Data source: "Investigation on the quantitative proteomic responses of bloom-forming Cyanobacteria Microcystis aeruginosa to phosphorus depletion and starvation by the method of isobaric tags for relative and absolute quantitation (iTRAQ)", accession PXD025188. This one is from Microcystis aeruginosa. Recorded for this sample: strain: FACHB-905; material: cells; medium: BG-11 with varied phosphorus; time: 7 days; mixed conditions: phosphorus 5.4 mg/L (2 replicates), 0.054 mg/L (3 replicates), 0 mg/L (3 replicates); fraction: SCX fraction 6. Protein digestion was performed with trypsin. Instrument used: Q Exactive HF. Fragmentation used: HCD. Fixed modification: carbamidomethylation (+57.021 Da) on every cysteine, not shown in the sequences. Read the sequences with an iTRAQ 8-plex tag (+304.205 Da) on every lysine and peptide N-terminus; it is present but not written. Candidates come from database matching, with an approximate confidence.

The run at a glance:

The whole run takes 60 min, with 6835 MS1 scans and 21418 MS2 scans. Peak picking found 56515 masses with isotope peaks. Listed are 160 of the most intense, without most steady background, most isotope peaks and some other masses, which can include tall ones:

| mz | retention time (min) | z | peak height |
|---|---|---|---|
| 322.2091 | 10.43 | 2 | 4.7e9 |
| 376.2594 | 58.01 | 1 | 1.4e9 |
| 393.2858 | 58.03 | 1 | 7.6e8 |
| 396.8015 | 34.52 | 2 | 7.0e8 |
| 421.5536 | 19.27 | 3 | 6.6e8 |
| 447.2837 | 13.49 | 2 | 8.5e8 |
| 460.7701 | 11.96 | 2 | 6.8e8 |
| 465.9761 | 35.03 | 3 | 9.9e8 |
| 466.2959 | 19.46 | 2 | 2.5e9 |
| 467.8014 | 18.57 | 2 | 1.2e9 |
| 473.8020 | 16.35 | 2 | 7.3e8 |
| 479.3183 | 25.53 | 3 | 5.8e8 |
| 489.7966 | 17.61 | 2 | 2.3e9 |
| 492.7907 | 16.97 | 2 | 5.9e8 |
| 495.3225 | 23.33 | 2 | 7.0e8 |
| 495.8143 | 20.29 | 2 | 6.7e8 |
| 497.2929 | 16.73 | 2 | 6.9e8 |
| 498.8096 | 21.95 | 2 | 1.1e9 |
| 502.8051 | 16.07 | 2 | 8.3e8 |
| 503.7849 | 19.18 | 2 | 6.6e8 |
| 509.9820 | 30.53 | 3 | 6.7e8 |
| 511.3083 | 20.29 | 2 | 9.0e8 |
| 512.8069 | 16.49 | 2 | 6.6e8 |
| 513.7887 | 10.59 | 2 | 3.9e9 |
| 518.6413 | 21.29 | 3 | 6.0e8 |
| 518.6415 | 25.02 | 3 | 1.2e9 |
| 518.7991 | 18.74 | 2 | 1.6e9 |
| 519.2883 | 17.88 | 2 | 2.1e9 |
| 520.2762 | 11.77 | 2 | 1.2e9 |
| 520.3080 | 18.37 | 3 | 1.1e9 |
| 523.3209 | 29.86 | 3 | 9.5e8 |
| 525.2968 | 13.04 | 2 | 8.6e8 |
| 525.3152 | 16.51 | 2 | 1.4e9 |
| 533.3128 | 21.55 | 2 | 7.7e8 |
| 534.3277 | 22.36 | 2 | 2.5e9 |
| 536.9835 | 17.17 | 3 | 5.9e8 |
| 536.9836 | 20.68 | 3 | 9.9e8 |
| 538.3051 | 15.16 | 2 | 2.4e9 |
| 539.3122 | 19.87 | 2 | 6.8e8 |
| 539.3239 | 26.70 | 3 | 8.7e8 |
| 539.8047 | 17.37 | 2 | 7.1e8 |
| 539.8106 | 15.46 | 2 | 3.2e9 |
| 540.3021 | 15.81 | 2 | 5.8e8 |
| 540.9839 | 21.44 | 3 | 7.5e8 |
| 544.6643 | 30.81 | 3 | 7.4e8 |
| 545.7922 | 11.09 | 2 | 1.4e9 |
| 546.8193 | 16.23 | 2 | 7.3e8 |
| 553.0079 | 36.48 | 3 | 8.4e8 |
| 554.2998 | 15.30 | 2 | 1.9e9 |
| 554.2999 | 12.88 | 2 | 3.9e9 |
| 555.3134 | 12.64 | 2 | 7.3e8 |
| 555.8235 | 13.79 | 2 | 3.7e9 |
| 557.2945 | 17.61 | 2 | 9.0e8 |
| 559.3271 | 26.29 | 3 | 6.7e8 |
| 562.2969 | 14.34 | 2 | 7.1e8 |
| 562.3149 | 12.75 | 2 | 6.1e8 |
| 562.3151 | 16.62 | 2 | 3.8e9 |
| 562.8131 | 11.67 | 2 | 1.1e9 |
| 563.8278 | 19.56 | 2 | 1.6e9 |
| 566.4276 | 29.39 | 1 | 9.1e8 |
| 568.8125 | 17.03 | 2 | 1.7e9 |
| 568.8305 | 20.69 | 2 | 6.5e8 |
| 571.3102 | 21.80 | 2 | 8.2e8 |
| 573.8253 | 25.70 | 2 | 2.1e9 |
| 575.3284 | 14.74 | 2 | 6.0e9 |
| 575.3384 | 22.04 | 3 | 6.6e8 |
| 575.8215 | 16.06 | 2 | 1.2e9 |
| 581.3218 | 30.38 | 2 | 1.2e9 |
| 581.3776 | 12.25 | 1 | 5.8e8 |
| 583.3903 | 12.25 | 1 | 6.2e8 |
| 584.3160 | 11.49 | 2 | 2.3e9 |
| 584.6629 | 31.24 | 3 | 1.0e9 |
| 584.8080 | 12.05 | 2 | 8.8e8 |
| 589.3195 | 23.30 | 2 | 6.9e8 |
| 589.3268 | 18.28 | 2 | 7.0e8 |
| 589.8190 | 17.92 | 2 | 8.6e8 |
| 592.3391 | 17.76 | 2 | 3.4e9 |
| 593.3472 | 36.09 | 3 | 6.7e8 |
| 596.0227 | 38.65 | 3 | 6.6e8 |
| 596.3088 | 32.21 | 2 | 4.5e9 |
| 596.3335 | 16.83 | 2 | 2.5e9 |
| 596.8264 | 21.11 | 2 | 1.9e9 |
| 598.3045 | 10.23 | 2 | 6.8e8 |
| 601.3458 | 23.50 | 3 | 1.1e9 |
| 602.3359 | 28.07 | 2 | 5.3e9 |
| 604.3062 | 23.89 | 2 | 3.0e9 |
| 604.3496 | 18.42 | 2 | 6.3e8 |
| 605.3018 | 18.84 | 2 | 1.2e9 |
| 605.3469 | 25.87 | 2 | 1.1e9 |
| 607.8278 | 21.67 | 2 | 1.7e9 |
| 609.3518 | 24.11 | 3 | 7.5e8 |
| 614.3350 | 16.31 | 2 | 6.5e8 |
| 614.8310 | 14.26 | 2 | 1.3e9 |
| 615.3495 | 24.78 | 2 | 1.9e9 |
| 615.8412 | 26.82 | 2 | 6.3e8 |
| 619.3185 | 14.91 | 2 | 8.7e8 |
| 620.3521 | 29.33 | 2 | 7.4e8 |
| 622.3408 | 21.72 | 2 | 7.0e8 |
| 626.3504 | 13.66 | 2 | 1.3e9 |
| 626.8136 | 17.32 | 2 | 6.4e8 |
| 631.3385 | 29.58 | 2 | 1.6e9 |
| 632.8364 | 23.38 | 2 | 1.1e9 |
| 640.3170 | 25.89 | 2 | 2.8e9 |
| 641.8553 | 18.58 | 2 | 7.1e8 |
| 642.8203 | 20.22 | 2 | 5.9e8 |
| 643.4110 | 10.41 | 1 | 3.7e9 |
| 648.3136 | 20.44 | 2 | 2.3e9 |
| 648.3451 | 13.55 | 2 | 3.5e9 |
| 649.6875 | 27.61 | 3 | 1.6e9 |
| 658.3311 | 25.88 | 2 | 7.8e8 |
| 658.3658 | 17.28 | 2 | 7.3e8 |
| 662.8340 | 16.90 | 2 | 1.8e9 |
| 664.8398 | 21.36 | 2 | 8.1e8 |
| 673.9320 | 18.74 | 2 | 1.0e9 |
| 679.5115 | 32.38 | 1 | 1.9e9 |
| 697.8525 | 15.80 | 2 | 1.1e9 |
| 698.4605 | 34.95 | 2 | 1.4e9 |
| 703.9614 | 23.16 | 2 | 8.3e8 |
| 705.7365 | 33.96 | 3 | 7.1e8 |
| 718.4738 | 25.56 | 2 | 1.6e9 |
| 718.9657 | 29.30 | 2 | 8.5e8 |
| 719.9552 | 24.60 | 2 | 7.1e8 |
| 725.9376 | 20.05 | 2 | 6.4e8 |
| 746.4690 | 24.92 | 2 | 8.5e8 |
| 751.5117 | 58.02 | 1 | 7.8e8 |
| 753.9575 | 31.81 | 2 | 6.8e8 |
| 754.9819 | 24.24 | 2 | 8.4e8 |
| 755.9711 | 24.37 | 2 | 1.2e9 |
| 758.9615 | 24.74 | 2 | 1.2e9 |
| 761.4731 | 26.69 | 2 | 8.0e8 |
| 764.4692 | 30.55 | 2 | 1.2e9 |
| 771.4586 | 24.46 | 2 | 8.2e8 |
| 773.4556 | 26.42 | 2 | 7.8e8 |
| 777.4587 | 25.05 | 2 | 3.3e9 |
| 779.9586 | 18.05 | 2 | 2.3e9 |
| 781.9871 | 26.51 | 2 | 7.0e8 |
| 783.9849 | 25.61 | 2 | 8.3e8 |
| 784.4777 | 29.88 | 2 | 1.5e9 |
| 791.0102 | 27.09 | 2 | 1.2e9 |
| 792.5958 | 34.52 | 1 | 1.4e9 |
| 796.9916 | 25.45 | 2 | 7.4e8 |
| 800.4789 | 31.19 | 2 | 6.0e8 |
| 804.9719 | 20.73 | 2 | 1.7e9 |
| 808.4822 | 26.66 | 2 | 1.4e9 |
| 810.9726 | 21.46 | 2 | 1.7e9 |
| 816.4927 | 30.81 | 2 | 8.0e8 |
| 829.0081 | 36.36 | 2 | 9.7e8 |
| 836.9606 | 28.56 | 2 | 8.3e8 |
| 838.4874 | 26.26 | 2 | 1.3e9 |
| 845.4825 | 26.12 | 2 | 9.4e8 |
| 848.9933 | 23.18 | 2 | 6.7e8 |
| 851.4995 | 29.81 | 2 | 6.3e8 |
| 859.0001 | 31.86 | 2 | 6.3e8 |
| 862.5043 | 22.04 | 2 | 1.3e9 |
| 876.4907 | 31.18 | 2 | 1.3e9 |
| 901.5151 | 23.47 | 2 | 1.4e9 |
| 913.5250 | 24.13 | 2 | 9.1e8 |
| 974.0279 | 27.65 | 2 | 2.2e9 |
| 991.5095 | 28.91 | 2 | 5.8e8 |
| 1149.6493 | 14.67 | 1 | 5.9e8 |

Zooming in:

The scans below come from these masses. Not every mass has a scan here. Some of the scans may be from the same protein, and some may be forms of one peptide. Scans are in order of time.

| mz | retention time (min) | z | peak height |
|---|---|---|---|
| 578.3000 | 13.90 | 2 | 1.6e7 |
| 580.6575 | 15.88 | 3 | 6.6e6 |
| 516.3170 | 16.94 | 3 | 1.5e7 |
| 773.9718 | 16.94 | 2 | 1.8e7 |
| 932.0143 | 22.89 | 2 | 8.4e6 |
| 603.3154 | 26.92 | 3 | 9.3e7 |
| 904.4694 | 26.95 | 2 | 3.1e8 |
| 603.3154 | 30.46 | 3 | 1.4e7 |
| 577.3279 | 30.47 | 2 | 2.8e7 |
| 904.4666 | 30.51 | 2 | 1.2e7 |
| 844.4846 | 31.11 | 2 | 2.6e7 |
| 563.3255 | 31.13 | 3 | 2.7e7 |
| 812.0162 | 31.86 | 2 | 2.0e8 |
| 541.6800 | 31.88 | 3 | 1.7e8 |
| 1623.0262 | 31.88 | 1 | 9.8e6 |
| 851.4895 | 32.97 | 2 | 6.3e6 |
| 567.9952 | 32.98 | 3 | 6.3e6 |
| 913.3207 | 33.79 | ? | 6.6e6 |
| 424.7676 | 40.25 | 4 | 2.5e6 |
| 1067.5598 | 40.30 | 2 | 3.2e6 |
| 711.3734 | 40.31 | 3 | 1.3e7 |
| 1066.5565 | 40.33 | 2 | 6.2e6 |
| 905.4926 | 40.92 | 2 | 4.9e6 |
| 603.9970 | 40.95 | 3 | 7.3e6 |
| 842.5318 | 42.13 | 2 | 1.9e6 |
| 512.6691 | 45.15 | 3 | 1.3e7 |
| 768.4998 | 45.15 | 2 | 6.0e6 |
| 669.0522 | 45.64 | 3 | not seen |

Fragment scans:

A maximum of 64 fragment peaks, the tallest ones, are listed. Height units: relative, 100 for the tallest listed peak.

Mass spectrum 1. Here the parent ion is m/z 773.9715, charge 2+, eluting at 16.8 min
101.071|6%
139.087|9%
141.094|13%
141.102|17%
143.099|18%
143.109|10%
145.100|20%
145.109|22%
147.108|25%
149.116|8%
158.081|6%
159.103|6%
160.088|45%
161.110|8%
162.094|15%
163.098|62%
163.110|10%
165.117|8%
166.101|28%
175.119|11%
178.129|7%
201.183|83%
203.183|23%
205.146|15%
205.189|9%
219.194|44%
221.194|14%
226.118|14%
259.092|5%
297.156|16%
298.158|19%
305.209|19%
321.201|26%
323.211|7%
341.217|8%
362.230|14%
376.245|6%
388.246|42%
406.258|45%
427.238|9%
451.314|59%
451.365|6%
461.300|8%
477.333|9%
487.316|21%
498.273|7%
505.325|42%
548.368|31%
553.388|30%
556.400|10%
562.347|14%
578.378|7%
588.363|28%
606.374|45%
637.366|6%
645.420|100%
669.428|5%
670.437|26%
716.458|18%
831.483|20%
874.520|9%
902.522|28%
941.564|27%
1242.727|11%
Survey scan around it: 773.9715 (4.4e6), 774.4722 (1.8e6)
Proposed sequence: TVTPQAPPK
Reliability: almost certain, 99%
Interpreted peaks:
* 451.314 = y1
* 548.368 = y2
* 645.420 = y3
* 716.458 = y4
* 941.564 = y6
* 406.258 = b1
* 505.325 = b2
* 606.374 = b3
* 831.483 = b5
* 902.522 = b6
* 487.316 = b2-H2O
* 588.363 = b3-H2O
* 477.333 = a2
* 578.378 = a3
* 874.520 = a6
* 297.156 = internal PQA
* 101.071 = imm Q
* 305.209 = cleaved tag

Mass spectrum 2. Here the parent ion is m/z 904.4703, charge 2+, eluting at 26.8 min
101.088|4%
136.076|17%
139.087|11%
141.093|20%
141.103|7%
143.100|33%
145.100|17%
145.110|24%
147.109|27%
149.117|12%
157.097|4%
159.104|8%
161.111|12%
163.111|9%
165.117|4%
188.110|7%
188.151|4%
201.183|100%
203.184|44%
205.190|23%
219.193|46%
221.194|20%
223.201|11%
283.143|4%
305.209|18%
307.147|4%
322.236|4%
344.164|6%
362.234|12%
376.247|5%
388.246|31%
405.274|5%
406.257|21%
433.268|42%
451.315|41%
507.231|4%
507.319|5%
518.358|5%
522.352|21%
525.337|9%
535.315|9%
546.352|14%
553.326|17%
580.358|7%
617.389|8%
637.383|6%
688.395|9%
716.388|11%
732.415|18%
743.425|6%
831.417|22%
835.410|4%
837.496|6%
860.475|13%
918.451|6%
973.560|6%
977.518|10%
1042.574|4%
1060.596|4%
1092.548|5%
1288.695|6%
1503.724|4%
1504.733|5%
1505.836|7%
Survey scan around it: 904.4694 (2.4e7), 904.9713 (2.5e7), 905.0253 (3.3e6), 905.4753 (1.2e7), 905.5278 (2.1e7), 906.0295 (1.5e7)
Proposed sequence: TFYN[Deamidated]SFYEK
Reliability: almost certain, 99%
Interpreted peaks:
* 451.315 = y1
* 580.358 = y2
* 743.425 = y3
* 977.518 = y5
* 1092.548 = y6
* 406.257 = b1
* 553.326 = b2
* 716.388 = b3
* 831.417 = b4
* 918.451 = b5
* 535.315 = b2-H2O
* 525.337 = a2
* 688.395 = a3
* 136.076 = imm Y
* 305.209 = cleaved tag

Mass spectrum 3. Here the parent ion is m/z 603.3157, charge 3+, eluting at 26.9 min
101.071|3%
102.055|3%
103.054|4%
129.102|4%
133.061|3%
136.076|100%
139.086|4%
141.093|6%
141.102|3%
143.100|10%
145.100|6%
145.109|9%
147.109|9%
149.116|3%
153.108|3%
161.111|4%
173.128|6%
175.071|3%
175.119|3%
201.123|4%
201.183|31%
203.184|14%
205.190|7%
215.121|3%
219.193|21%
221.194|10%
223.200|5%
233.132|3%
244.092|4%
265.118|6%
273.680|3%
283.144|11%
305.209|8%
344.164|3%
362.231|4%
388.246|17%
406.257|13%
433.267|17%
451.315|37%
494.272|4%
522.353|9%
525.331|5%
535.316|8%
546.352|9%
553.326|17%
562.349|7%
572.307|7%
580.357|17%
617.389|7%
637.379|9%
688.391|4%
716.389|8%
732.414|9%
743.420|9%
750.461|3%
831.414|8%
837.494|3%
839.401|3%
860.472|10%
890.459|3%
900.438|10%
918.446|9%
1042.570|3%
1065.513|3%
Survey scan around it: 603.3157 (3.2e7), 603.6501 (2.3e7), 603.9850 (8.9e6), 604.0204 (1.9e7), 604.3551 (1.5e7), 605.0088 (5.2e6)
The same neutral mass as scan 2, in a different charge state and at about the same time. The peaks in common include that scan's b1, b2, b3, b4, b5, y1, y2 and y3.
Proposed sequence: TFYN[Deamidated]SFYEK
Reliability: almost certain, 99%
Interpreted peaks:
* 451.315 = y1
* 580.357 = y2
* 743.420 = y3
* 406.257 = b1
* 553.326 = b2
* 716.389 = b3
* 831.414 = b4
* 918.446 = b5
* 1065.513 = b6
* 562.349 = y2-H2O
* 535.316 = b2-H2O
* 900.438 = b5-H2O
* 525.331 = a2
* 688.391 = a3
* 102.055 = imm E
* 136.076 = imm Y
* 305.209 = cleaved tag

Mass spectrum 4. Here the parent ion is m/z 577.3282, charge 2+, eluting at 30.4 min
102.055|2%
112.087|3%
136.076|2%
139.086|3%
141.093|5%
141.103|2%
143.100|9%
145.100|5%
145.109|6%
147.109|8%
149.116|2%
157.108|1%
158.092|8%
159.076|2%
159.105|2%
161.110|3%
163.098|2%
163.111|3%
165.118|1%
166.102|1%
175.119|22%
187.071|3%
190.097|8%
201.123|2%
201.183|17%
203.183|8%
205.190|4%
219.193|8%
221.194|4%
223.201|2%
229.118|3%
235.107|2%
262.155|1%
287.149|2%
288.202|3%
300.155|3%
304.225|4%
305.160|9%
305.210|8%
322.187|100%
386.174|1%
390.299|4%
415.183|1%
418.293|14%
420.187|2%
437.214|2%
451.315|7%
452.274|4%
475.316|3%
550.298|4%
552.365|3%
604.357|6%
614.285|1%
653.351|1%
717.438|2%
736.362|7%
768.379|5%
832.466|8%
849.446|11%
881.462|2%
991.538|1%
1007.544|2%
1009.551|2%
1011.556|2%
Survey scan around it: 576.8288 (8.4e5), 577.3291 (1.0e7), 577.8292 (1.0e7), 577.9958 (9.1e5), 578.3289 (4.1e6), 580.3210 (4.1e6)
Proposed sequence: IGELDFR
Reliability: almost certain, 98%
Interpreted peaks:
* 175.119 = y1
* 322.187 = y2
* 437.214 = y3
* 550.298 = y4
* 736.362 = y6
* 418.293 = b1
* 475.316 = b2
* 604.357 = b3
* 717.438 = b4
* 832.466 = b5
* 157.108 = y1-H2O
* 158.092 = y1-NH3
* 305.160 = y2-NH3
* 420.187 = y3-NH3
* 390.299 = a1
* 159.076 = internal GE-CO
* 187.071 = internal GE
* 201.123 = internal LD-CO
* 229.118 = internal LD
* 300.155 = internal GEL
* 415.183 = internal GELD
* 102.055 = imm E
* 112.087 = imm R-NH3
* 305.210 = cleaved tag

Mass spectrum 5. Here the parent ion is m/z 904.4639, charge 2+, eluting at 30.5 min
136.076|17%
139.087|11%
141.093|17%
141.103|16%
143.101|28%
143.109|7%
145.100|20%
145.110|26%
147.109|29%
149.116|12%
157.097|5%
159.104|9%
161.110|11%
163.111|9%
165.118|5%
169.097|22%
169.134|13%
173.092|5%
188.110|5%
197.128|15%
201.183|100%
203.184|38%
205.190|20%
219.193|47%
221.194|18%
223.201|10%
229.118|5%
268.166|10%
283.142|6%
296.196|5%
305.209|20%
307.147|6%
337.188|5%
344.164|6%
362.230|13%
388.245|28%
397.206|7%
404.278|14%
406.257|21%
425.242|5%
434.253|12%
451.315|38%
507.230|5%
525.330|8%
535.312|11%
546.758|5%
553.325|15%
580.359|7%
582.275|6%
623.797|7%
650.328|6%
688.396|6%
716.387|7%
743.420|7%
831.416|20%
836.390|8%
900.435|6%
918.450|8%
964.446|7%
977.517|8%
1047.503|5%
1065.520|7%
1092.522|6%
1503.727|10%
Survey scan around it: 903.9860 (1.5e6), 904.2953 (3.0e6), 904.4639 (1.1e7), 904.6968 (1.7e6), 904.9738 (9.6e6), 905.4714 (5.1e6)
Same neutral mass as scan 3, at another charge, but 4 min later. Recurring here: scan 3's b2, b3, b4, b5, b6, y1, y2 and y3.
Proposed sequence: TFYN[Deamidated]SFYEK
Reliability: almost certain, 99%
Interpreted peaks:
* 451.315 = y1
* 580.359 = y2
* 743.420 = y3
* 977.517 = y5
* 406.257 = b1
* 553.325 = b2
* 716.387 = b3
* 831.416 = b4
* 918.450 = b5
* 1065.520 = b6
* 535.312 = b2-H2O
* 900.435 = b5-H2O
* 1047.503 = b6-H2O
* 525.330 = a2
* 688.396 = a3
* 136.076 = imm Y
* 305.209 = cleaved tag

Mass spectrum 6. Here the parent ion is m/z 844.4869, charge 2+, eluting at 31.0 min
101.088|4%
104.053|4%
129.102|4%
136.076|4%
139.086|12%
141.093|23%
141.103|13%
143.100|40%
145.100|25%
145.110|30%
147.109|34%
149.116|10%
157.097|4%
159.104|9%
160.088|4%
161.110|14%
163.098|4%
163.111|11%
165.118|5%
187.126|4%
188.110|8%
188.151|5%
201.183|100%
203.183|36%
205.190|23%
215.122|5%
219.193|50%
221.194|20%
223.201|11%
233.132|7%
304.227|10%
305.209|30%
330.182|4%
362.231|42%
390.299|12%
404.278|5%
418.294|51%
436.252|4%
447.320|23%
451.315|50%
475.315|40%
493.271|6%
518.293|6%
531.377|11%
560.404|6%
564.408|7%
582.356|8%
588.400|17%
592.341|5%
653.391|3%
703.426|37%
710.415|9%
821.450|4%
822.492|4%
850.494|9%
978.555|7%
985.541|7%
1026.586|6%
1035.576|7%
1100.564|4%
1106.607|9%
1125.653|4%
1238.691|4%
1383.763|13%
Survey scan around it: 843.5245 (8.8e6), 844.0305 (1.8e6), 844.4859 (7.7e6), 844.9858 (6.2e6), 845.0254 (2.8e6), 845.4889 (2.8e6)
Proposed sequence: GLIDFQGAMK
Reliability: almost certain, 99%
Interpreted peaks:
* 451.315 = y1
* 582.356 = y2
* 653.391 = y3
* 710.415 = y4
* 985.541 = y6
* 493.271 = y6++
* 1100.564 = y7
* 362.231 = b1
* 475.315 = b2
* 588.400 = b3
* 703.426 = b4
* 850.494 = b5
* 978.555 = b6
* 1035.576 = b7
* 1106.607 = b8
* 821.450 = y5-NH3
* 447.320 = a2
* 560.404 = a3
* 104.053 = imm M
* 305.209 = cleaved tag

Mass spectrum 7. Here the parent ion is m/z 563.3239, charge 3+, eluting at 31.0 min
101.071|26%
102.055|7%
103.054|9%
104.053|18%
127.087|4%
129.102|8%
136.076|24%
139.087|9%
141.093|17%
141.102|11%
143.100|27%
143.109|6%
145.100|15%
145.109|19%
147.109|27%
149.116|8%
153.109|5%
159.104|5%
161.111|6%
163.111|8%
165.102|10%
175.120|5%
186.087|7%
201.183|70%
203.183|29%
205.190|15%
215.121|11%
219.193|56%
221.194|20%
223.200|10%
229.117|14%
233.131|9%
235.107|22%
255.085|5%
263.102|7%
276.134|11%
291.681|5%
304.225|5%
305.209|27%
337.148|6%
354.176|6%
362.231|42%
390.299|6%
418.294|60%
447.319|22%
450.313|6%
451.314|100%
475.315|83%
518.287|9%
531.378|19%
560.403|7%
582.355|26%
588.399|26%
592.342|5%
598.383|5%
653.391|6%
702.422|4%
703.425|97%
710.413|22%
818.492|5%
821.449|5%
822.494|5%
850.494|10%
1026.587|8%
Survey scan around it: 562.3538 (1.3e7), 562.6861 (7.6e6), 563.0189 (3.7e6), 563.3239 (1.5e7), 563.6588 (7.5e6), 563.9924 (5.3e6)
Same neutral mass as scan 6, in a different charge state and at about the same time. The peaks in common include that scan's b2, b3, b4, b5, y1, y2, y3 and y4.
Proposed sequence: GLIDFQGAMK
Reliability: almost certain, 99%
Interpreted peaks:
* 451.314 = y1
* 582.355 = y2
* 291.681 = y2++
* 653.391 = y3
* 710.413 = y4
* 362.231 = b1
* 475.315 = b2
* 588.399 = b3
* 703.425 = b4
* 850.494 = b5
* 821.449 = y5-NH3
* 447.319 = a2
* 560.403 = a3
* 822.494 = a5
* 101.071 = imm Q
* 104.053 = imm M
* 305.209 = cleaved tag

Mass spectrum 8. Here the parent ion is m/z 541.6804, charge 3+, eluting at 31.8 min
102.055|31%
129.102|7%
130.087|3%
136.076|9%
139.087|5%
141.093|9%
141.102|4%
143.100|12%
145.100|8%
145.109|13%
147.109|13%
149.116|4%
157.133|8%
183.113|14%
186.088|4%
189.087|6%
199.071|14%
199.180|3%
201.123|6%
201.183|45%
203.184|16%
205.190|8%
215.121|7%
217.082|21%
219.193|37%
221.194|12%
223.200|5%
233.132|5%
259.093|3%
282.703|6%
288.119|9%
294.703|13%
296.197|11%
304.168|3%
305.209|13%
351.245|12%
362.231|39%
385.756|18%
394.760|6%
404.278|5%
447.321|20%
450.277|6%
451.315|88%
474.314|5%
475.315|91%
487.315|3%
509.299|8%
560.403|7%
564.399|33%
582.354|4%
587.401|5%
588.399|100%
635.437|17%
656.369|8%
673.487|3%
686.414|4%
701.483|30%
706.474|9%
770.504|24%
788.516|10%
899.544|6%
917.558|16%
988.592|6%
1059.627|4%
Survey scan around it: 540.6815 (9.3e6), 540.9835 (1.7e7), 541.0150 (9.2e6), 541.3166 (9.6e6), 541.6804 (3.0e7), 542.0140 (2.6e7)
Proposed sequence: GILLSEAALK
Reliability: almost certain, 99%
Interpreted peaks:
* 451.315 = y1
* 564.399 = y2
* 282.703 = y2++
* 635.437 = y3
* 706.474 = y4
* 362.231 = b1
* 475.315 = b2
* 588.399 = b3
* 701.483 = b4
* 788.516 = b5
* 917.558 = b6
* 988.592 = b7
* 1059.627 = b8
* 770.504 = b5-H2O
* 899.544 = b6-H2O
* 447.321 = a2
* 560.403 = a3
* 673.487 = a4
* 183.113 = internal LS-H2O
* 189.087 = internal SE-CO
* 199.071 = internal SE-H2O
* 201.123 = internal LS
* 217.082 = internal SE
* 288.119 = internal SEA
* 102.055 = imm E
* 305.209 = cleaved tag

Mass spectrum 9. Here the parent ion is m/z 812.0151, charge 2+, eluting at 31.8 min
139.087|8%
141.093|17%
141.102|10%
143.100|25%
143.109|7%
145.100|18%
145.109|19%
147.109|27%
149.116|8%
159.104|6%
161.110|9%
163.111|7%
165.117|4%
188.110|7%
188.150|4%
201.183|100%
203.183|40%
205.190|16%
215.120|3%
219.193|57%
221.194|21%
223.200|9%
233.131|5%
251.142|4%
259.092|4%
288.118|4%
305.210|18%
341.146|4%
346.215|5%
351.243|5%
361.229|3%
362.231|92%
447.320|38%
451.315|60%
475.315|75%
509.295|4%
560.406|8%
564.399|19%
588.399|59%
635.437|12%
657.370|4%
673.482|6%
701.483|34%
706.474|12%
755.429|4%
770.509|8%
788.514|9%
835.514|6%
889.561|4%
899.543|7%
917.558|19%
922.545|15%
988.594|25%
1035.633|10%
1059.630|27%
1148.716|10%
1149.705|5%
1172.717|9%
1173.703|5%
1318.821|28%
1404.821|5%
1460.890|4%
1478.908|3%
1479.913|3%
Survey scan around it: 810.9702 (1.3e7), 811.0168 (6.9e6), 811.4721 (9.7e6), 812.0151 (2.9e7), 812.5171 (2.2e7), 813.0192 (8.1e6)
Same neutral mass as scan 8, in a different charge state and at about the same time. The peaks in common include scan 8's b5, b6, b7, b8, y1, y2, y3 and y4.
Proposed sequence: GILLSEAALK
Reliability: almost certain, 99%
Interpreted peaks:
* 451.315 = y1
* 564.399 = y2
* 635.437 = y3
* 706.474 = y4
* 835.514 = y5
* 922.545 = y6
* 1035.633 = y7
* 1148.716 = y8
* 362.231 = b1
* 475.315 = b2
* 588.399 = b3
* 701.483 = b4
* 788.514 = b5
* 917.558 = b6
* 988.594 = b7
* 1059.630 = b8
* 1172.717 = b9
* 770.509 = b5-H2O
* 899.543 = b6-H2O
* 447.320 = a2
* 560.406 = a3
* 889.561 = a6
* 288.118 = internal SEA
* 305.210 = cleaved tag

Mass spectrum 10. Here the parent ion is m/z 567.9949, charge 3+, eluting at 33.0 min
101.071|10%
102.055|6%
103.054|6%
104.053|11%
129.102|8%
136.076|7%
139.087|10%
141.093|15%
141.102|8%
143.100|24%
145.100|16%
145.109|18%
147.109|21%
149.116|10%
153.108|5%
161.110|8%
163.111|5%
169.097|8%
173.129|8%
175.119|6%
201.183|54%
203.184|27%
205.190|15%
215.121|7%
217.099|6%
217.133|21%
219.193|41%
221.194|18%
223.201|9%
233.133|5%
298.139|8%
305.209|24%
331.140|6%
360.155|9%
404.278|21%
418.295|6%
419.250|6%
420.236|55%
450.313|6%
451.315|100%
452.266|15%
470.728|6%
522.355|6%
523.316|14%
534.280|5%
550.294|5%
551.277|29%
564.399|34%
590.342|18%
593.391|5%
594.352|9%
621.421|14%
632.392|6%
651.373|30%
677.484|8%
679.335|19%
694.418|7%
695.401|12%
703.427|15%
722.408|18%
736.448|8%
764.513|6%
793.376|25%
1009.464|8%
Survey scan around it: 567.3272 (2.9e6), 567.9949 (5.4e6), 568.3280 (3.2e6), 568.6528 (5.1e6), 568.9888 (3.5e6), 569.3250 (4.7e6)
Proposed sequence: FAAGAPFN[Deamidated]GLK
Reliability: almost certain, 99%
Interpreted peaks:
* 451.315 = y1
* 564.399 = y2
* 621.421 = y3
* 736.448 = y4
* 523.316 = b2
* 594.352 = b3
* 651.373 = b4
* 722.408 = b5
* 694.418 = a5
* 360.155 = internal PFN[Deamidated]
* 305.209 = cleaved tag

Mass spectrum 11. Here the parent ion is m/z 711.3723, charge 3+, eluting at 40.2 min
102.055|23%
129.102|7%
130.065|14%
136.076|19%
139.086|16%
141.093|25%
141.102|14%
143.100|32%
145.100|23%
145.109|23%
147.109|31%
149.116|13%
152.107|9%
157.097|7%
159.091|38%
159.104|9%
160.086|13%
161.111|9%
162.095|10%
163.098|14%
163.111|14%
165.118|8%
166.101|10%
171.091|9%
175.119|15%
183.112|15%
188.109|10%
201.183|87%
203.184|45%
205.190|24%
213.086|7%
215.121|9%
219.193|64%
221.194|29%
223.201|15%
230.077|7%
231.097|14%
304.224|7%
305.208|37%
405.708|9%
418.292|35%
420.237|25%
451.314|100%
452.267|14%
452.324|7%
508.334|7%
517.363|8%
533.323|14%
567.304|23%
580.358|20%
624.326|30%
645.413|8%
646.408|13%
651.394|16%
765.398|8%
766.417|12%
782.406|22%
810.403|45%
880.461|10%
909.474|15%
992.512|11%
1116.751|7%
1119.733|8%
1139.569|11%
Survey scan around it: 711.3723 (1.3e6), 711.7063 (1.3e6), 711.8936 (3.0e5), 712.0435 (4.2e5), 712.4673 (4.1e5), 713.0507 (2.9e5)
Proposed sequence: FDGWVTELNDAEK
Reliability: almost certain, 99%
Interpreted peaks:
* 451.314 = y1
* 580.358 = y2
* 651.394 = y3
* 766.417 = y4
* 880.461 = y5
* 567.304 = b2
* 624.326 = b3
* 810.403 = b4
* 909.474 = b5
* 1139.569 = b7
* 992.512 = b6-H2O
* 782.406 = a4
* 102.055 = imm E
* 159.091 = imm W
* 305.208 = cleaved tag

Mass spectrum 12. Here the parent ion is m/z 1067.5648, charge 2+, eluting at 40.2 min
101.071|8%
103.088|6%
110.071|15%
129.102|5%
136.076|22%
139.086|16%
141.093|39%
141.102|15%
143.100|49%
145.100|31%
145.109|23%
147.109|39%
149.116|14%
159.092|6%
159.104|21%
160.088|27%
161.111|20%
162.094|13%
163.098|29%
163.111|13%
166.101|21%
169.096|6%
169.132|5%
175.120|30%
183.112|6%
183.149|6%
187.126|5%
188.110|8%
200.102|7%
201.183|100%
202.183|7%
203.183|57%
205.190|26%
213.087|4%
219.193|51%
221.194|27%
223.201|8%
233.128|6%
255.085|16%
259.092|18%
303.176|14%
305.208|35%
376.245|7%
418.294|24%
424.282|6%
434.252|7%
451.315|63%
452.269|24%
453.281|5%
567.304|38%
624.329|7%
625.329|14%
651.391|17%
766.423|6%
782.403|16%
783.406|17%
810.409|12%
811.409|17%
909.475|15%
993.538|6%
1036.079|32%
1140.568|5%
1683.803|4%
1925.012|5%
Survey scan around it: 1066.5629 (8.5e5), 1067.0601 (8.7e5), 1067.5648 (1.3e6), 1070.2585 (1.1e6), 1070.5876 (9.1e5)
Proposed sequence: FDGWVTELNDAEK picked at isotope +2
Reliability: almost certain, 99%
Interpreted peaks:
* 451.315 = y1
* 651.391 = y3
* 766.423 = y4
* 993.538 = y6
* 783.406 = y11++
* 567.304 = b2
* 624.329 = b3
* 810.409 = b4
* 909.475 = b5
* 424.282 = a1
* 159.092 = imm W
* 625.329 = b3 isotope
* 811.409 = b4 isotope

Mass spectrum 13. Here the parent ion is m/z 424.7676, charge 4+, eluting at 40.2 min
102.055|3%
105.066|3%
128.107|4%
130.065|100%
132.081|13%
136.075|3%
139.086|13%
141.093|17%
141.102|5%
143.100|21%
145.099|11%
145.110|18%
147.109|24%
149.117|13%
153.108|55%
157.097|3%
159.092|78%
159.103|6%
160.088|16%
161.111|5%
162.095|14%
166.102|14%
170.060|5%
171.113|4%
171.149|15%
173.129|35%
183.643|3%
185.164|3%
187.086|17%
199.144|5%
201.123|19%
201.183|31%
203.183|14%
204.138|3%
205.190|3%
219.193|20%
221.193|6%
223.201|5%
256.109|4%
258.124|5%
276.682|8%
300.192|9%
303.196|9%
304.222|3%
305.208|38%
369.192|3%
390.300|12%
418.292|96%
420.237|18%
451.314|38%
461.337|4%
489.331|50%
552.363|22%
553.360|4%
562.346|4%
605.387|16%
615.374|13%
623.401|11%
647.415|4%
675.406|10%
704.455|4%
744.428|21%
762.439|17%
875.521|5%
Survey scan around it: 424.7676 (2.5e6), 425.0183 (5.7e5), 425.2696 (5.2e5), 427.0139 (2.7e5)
Proposed sequence: IAWSIVVATK
Reliability: almost certain, 99%
Interpreted peaks:
* 451.314 = y1
* 552.363 = y2
* 276.682 = y2++
* 623.401 = y3
* 418.292 = b1
* 489.331 = b2
* 675.406 = b3
* 762.439 = b4
* 875.521 = b5
* 605.387 = y3-H2O
* 303.196 = y3-H2O++
* 704.455 = y4-H2O
* 744.428 = b4-H2O
* 390.300 = a1
* 461.337 = a2
* 647.415 = a3
* 159.092 = imm W
* 305.208 = cleaved tag

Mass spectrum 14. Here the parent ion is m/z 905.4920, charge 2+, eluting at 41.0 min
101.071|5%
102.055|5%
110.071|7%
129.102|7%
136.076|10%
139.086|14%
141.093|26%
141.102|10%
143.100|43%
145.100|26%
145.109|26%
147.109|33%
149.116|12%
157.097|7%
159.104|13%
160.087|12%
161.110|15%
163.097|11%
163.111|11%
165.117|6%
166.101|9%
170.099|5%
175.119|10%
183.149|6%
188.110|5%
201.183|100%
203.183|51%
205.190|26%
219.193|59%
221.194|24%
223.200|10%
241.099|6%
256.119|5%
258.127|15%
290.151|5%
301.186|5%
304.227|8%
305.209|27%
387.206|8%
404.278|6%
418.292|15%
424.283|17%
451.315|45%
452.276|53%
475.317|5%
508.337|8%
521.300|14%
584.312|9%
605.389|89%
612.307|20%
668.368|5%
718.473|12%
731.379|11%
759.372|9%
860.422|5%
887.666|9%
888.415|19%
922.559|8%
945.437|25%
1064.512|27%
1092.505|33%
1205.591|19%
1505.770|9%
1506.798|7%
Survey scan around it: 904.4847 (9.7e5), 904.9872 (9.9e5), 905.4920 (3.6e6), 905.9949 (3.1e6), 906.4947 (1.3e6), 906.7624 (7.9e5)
Proposed sequence: FCFEGFLPGK
Reliability: almost certain, 99%
Interpreted peaks:
* 451.315 = y1
* 508.337 = y2
* 605.389 = y3
* 718.473 = y4
* 922.559 = y6
* 452.276 = b1
* 612.307 = b2
* 759.372 = b3
* 888.415 = b4
* 945.437 = b5
* 1092.505 = b6
* 1205.591 = b7
* 424.283 = a1
* 584.312 = a2
* 731.379 = a3
* 860.422 = a4
* 1064.512 = a6
* 102.055 = imm E
* 305.209 = cleaved tag

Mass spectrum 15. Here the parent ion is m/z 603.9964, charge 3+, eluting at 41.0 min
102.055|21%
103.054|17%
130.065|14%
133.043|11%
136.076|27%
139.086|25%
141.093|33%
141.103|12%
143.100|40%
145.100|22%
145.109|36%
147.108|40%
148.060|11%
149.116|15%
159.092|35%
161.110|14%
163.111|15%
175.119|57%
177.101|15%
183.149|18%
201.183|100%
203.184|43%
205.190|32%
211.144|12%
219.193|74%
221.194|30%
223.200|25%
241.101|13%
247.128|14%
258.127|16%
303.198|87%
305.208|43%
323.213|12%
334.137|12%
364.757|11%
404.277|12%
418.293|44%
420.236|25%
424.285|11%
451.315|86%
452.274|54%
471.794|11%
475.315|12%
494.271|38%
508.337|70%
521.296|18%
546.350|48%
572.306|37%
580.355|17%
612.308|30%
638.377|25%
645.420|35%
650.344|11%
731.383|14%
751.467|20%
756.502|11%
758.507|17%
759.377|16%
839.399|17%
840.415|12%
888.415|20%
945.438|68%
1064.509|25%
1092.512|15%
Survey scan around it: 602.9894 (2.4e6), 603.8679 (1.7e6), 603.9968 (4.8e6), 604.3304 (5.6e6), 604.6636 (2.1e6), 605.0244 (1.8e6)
The same neutral mass as scan 14, in a different charge state and at about the same time. Shared peaks include scan 14's b1, b2, b3, b4, b5, b6, y1 and y2.
Proposed sequence: FCFEGFLPGK
Reliability: almost certain, 99%
Interpreted peaks:
* 451.315 = y1
* 508.337 = y2
* 303.198 = y3++
* 452.274 = b1
* 612.308 = b2
* 759.377 = b3
* 888.415 = b4
* 945.438 = b5
* 1092.512 = b6
* 424.285 = a1
* 731.383 = a3
* 1064.509 = a6
* 334.137 = internal FEG
* 102.055 = imm E
* 133.043 = imm C(cam)
* 305.208 = cleaved tag

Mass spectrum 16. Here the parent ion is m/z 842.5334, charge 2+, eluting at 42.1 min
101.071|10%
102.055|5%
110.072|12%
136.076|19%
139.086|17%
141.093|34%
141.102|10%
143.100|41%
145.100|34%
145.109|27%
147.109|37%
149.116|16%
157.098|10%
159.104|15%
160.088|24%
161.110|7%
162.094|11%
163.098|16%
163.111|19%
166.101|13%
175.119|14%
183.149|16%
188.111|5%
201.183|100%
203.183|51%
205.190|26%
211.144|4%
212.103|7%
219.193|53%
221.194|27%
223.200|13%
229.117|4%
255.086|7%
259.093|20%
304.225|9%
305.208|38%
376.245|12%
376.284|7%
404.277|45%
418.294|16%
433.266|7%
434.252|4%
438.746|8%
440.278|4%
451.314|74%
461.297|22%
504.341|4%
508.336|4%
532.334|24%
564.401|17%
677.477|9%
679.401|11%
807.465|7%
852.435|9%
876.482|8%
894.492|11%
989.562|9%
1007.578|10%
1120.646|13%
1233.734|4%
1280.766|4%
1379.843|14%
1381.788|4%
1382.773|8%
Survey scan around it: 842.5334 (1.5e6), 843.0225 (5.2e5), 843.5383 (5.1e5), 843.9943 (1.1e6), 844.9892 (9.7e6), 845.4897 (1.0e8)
Proposed sequence: VGAFQSLLLK
Reliability: almost certain, 99%
Interpreted peaks:
* 451.314 = y1
* 564.401 = y2
* 677.477 = y3
* 1280.766 = y9
* 404.277 = b1
* 461.297 = b2
* 532.334 = b3
* 679.401 = b4
* 807.465 = b5
* 894.492 = b6
* 1007.578 = b7
* 1120.646 = b8
* 1233.734 = b9
* 876.482 = b6-H2O
* 989.562 = b7-H2O
* 376.284 = a1
* 504.341 = a3
* 101.071 = imm Q
* 305.208 = cleaved tag

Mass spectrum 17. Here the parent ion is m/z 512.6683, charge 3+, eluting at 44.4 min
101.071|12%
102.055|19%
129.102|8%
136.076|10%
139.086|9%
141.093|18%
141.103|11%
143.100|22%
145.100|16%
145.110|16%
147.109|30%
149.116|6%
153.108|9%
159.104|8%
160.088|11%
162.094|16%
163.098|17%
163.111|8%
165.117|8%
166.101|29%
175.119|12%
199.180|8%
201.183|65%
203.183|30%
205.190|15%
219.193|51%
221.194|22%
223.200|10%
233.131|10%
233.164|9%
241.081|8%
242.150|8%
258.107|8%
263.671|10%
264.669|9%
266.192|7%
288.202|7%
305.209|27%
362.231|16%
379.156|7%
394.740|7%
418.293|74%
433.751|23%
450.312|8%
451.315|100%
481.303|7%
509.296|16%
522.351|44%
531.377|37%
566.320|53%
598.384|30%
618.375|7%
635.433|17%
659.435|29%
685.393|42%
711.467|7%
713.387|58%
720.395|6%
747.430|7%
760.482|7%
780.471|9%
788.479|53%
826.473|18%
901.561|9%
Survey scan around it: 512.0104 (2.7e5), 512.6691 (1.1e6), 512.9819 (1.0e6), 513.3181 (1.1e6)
Proposed sequence: LLQELLAK
Reliability: almost certain, 99%
Interpreted peaks:
* 451.315 = y1
* 522.351 = y2
* 635.433 = y3
* 418.293 = b1
* 531.377 = b2
* 659.435 = b3
* 788.479 = b4
* 901.561 = b5
* 760.482 = a4
* 101.071 = imm Q
* 102.055 = imm E
* 305.209 = cleaved tag

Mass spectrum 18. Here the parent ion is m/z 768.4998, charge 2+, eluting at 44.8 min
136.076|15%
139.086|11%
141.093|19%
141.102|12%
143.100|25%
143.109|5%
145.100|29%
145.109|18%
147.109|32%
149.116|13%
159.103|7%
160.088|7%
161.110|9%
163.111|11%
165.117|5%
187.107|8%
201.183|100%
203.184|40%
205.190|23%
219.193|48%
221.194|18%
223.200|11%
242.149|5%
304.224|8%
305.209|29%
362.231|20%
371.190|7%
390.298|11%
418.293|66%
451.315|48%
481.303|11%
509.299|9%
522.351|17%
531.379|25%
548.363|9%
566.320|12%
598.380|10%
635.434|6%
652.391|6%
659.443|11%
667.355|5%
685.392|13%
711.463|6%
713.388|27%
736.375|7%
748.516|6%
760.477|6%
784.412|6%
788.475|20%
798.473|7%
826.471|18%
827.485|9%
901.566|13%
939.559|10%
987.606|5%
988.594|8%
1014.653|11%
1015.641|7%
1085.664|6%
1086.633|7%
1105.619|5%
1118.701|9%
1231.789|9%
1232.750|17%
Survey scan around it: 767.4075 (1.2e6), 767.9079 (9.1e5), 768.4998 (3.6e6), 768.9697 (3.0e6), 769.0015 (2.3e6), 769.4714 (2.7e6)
Same neutral mass as scan 17, in a different charge state and at about the same time. Shared peaks include that scan's b1, b2, b4, b5, y1, y2 and y3.
Proposed sequence: LLQELLAK
Reliability: almost certain, 99%
Interpreted peaks:
* 451.315 = y1
* 522.351 = y2
* 635.434 = y3
* 748.516 = y4
* 1118.701 = y7
* 418.293 = b1
* 531.379 = b2
* 788.475 = b4
* 901.566 = b5
* 1014.653 = b6
* 987.606 = y6-H2O
* 988.594 = y6-NH3
* 390.298 = a1
* 760.477 = a4
* 371.190 = internal LQE
* 305.209 = cleaved tag

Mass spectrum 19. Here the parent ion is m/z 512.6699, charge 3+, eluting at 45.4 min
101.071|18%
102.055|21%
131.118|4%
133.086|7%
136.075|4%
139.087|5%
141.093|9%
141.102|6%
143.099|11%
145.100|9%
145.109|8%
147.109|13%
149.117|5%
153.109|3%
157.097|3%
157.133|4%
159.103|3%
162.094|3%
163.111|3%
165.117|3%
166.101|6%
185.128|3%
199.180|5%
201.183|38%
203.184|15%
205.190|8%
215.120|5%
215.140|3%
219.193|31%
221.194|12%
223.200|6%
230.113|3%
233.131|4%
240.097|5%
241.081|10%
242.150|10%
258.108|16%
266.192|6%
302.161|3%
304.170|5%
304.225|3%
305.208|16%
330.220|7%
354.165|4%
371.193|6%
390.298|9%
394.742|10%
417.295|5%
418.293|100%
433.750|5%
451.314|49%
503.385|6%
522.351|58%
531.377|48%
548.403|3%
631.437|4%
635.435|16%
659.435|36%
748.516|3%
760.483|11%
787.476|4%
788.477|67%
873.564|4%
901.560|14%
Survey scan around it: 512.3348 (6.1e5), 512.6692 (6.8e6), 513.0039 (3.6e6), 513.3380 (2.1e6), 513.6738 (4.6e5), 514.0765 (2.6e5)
The same neutral mass as scan 18, at another charge. Shared peaks include that scan's b1, b2, b4, b5, y1, y2, y3 and y4.
Proposed sequence: LLQELLAK
Reliability: almost certain, 99%
Interpreted peaks:
* 451.314 = y1
* 522.351 = y2
* 635.435 = y3
* 748.516 = y4
* 418.293 = b1
* 531.377 = b2
* 659.435 = b3
* 788.477 = b4
* 901.560 = b5
* 390.298 = a1
* 503.385 = a2
* 631.437 = a3
* 760.483 = a4
* 873.564 = a5
* 157.133 = internal LA-CO
* 185.128 = internal LA
* 230.113 = internal QE-CO
* 240.097 = internal QE-H2O
* 242.150 = internal LQ
* 258.108 = internal QE
* 371.193 = internal LQE
* 101.071 = imm Q
* 102.055 = imm E
* 305.208 = cleaved tag

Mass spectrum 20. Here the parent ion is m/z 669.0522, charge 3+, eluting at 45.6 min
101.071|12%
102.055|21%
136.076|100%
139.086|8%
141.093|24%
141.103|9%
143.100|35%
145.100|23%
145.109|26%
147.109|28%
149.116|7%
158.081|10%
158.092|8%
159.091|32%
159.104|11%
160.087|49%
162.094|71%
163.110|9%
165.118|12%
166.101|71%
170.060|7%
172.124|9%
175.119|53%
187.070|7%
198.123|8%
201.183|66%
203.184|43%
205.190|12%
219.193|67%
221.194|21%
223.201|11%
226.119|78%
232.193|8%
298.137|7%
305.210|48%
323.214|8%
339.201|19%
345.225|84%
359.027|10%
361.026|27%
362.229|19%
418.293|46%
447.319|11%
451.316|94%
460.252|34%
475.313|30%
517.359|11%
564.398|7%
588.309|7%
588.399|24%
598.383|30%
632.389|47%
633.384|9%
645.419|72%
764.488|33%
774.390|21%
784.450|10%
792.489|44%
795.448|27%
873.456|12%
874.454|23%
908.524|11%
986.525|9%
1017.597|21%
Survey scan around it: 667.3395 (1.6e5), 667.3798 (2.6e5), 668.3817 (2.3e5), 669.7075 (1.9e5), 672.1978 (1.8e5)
Proposed sequence: GILGFPQIVWQN[Deamidated]AVR picked at isotope +2
Reliability: highly likely, 90%
Interpreted peaks:
* 175.119 = y1
* 345.225 = y3
* 460.252 = y4
* 588.309 = y5
* 774.390 = y6
* 873.456 = y7
* 986.525 = y8
* 362.229 = b1
* 475.313 = b2
* 588.399 = b3
* 645.419 = b4
* 792.489 = b5
* 1017.597 = b7
* 158.092 = y1-NH3
* 447.319 = a2
* 339.201 = internal PQI
* 101.071 = imm Q
* 159.091 = imm W
* 305.210 = cleaved tag
* 874.454 = y7 isotope

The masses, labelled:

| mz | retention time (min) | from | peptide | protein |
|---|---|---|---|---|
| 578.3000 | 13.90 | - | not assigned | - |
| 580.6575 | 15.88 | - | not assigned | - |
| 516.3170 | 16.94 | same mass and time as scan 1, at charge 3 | TVTPQAPPK | chlI |
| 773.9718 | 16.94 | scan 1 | TVTPQAPPK | chlI |
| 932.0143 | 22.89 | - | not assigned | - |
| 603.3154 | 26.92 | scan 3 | TFYN[Deamidated]SFYEK | cpcG |
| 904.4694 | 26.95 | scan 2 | TFYN[Deamidated]SFYEK | cpcG |
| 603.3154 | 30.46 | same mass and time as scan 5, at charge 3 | TFYN[Deamidated]SFYEK | cpcG |
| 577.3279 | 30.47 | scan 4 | IGELDFR | crtQ |
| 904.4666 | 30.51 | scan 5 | TFYN[Deamidated]SFYEK | cpcG |
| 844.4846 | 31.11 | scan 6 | GLIDFQGAMK | crtQ |
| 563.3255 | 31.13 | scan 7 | GLIDFQGAMK | crtQ |
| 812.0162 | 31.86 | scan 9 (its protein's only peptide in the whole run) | GILLSEAALK | HesB/YadR/YfhF family protein (B0JXY8) (rests on one peptide) |
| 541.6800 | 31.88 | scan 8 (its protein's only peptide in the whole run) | GILLSEAALK | HesB/YadR/YfhF family protein (B0JXY8) (rests on one peptide) |
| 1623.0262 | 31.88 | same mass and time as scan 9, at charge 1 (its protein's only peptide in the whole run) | GILLSEAALK | HesB/YadR/YfhF family protein (B0JXY8) (rests on one peptide) |
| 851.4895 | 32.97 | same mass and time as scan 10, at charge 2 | FAAGAPFN[Deamidated]GLK | crtQ |
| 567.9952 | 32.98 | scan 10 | FAAGAPFN[Deamidated]GLK | crtQ |
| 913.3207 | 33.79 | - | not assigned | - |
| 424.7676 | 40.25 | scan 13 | IAWSIVVATK | cpcG |
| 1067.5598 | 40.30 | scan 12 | FDGWVTELNDAEK picked at isotope +2 | crtQ |
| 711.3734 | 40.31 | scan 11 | FDGWVTELNDAEK | crtQ |
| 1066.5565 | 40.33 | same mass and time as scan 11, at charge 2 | FDGWVTELNDAEK | crtQ |
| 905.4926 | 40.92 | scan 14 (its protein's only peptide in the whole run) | FCFEGFLPGK | rsmI (rests on one peptide) |
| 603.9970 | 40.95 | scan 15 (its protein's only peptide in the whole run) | FCFEGFLPGK | rsmI (rests on one peptide) |
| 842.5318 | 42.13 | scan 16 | VGAFQSLLLK | crtQ |
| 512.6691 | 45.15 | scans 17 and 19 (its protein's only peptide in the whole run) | LLQELLAK | Ycf53-like protein (B0JI65) (rests on one peptide) |
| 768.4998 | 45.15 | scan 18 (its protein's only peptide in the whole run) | LLQELLAK | Ycf53-like protein (B0JI65) (rests on one peptide) |
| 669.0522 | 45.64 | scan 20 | GILGFPQIVWQN[Deamidated]AVR picked at isotope +2 | cpcG |

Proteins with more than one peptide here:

- Scans 2, 3, 5, 13 and 20: 3 peptides of Phycobilisome rod-core linker polypeptide (cpcG, B0JVR3). These scans cover residues 89-97, 123-132 and 187-201 of its 250 residues.
- Scans 4, 6, 7, 10, 11, 12 and 16: 5 peptides of 9,9'-di-cis-zeta-carotene desaturase (crtQ, B0JY94). These scans cover residues 71-80, 93-110, 138-147 and 317-329 of its 486 residues.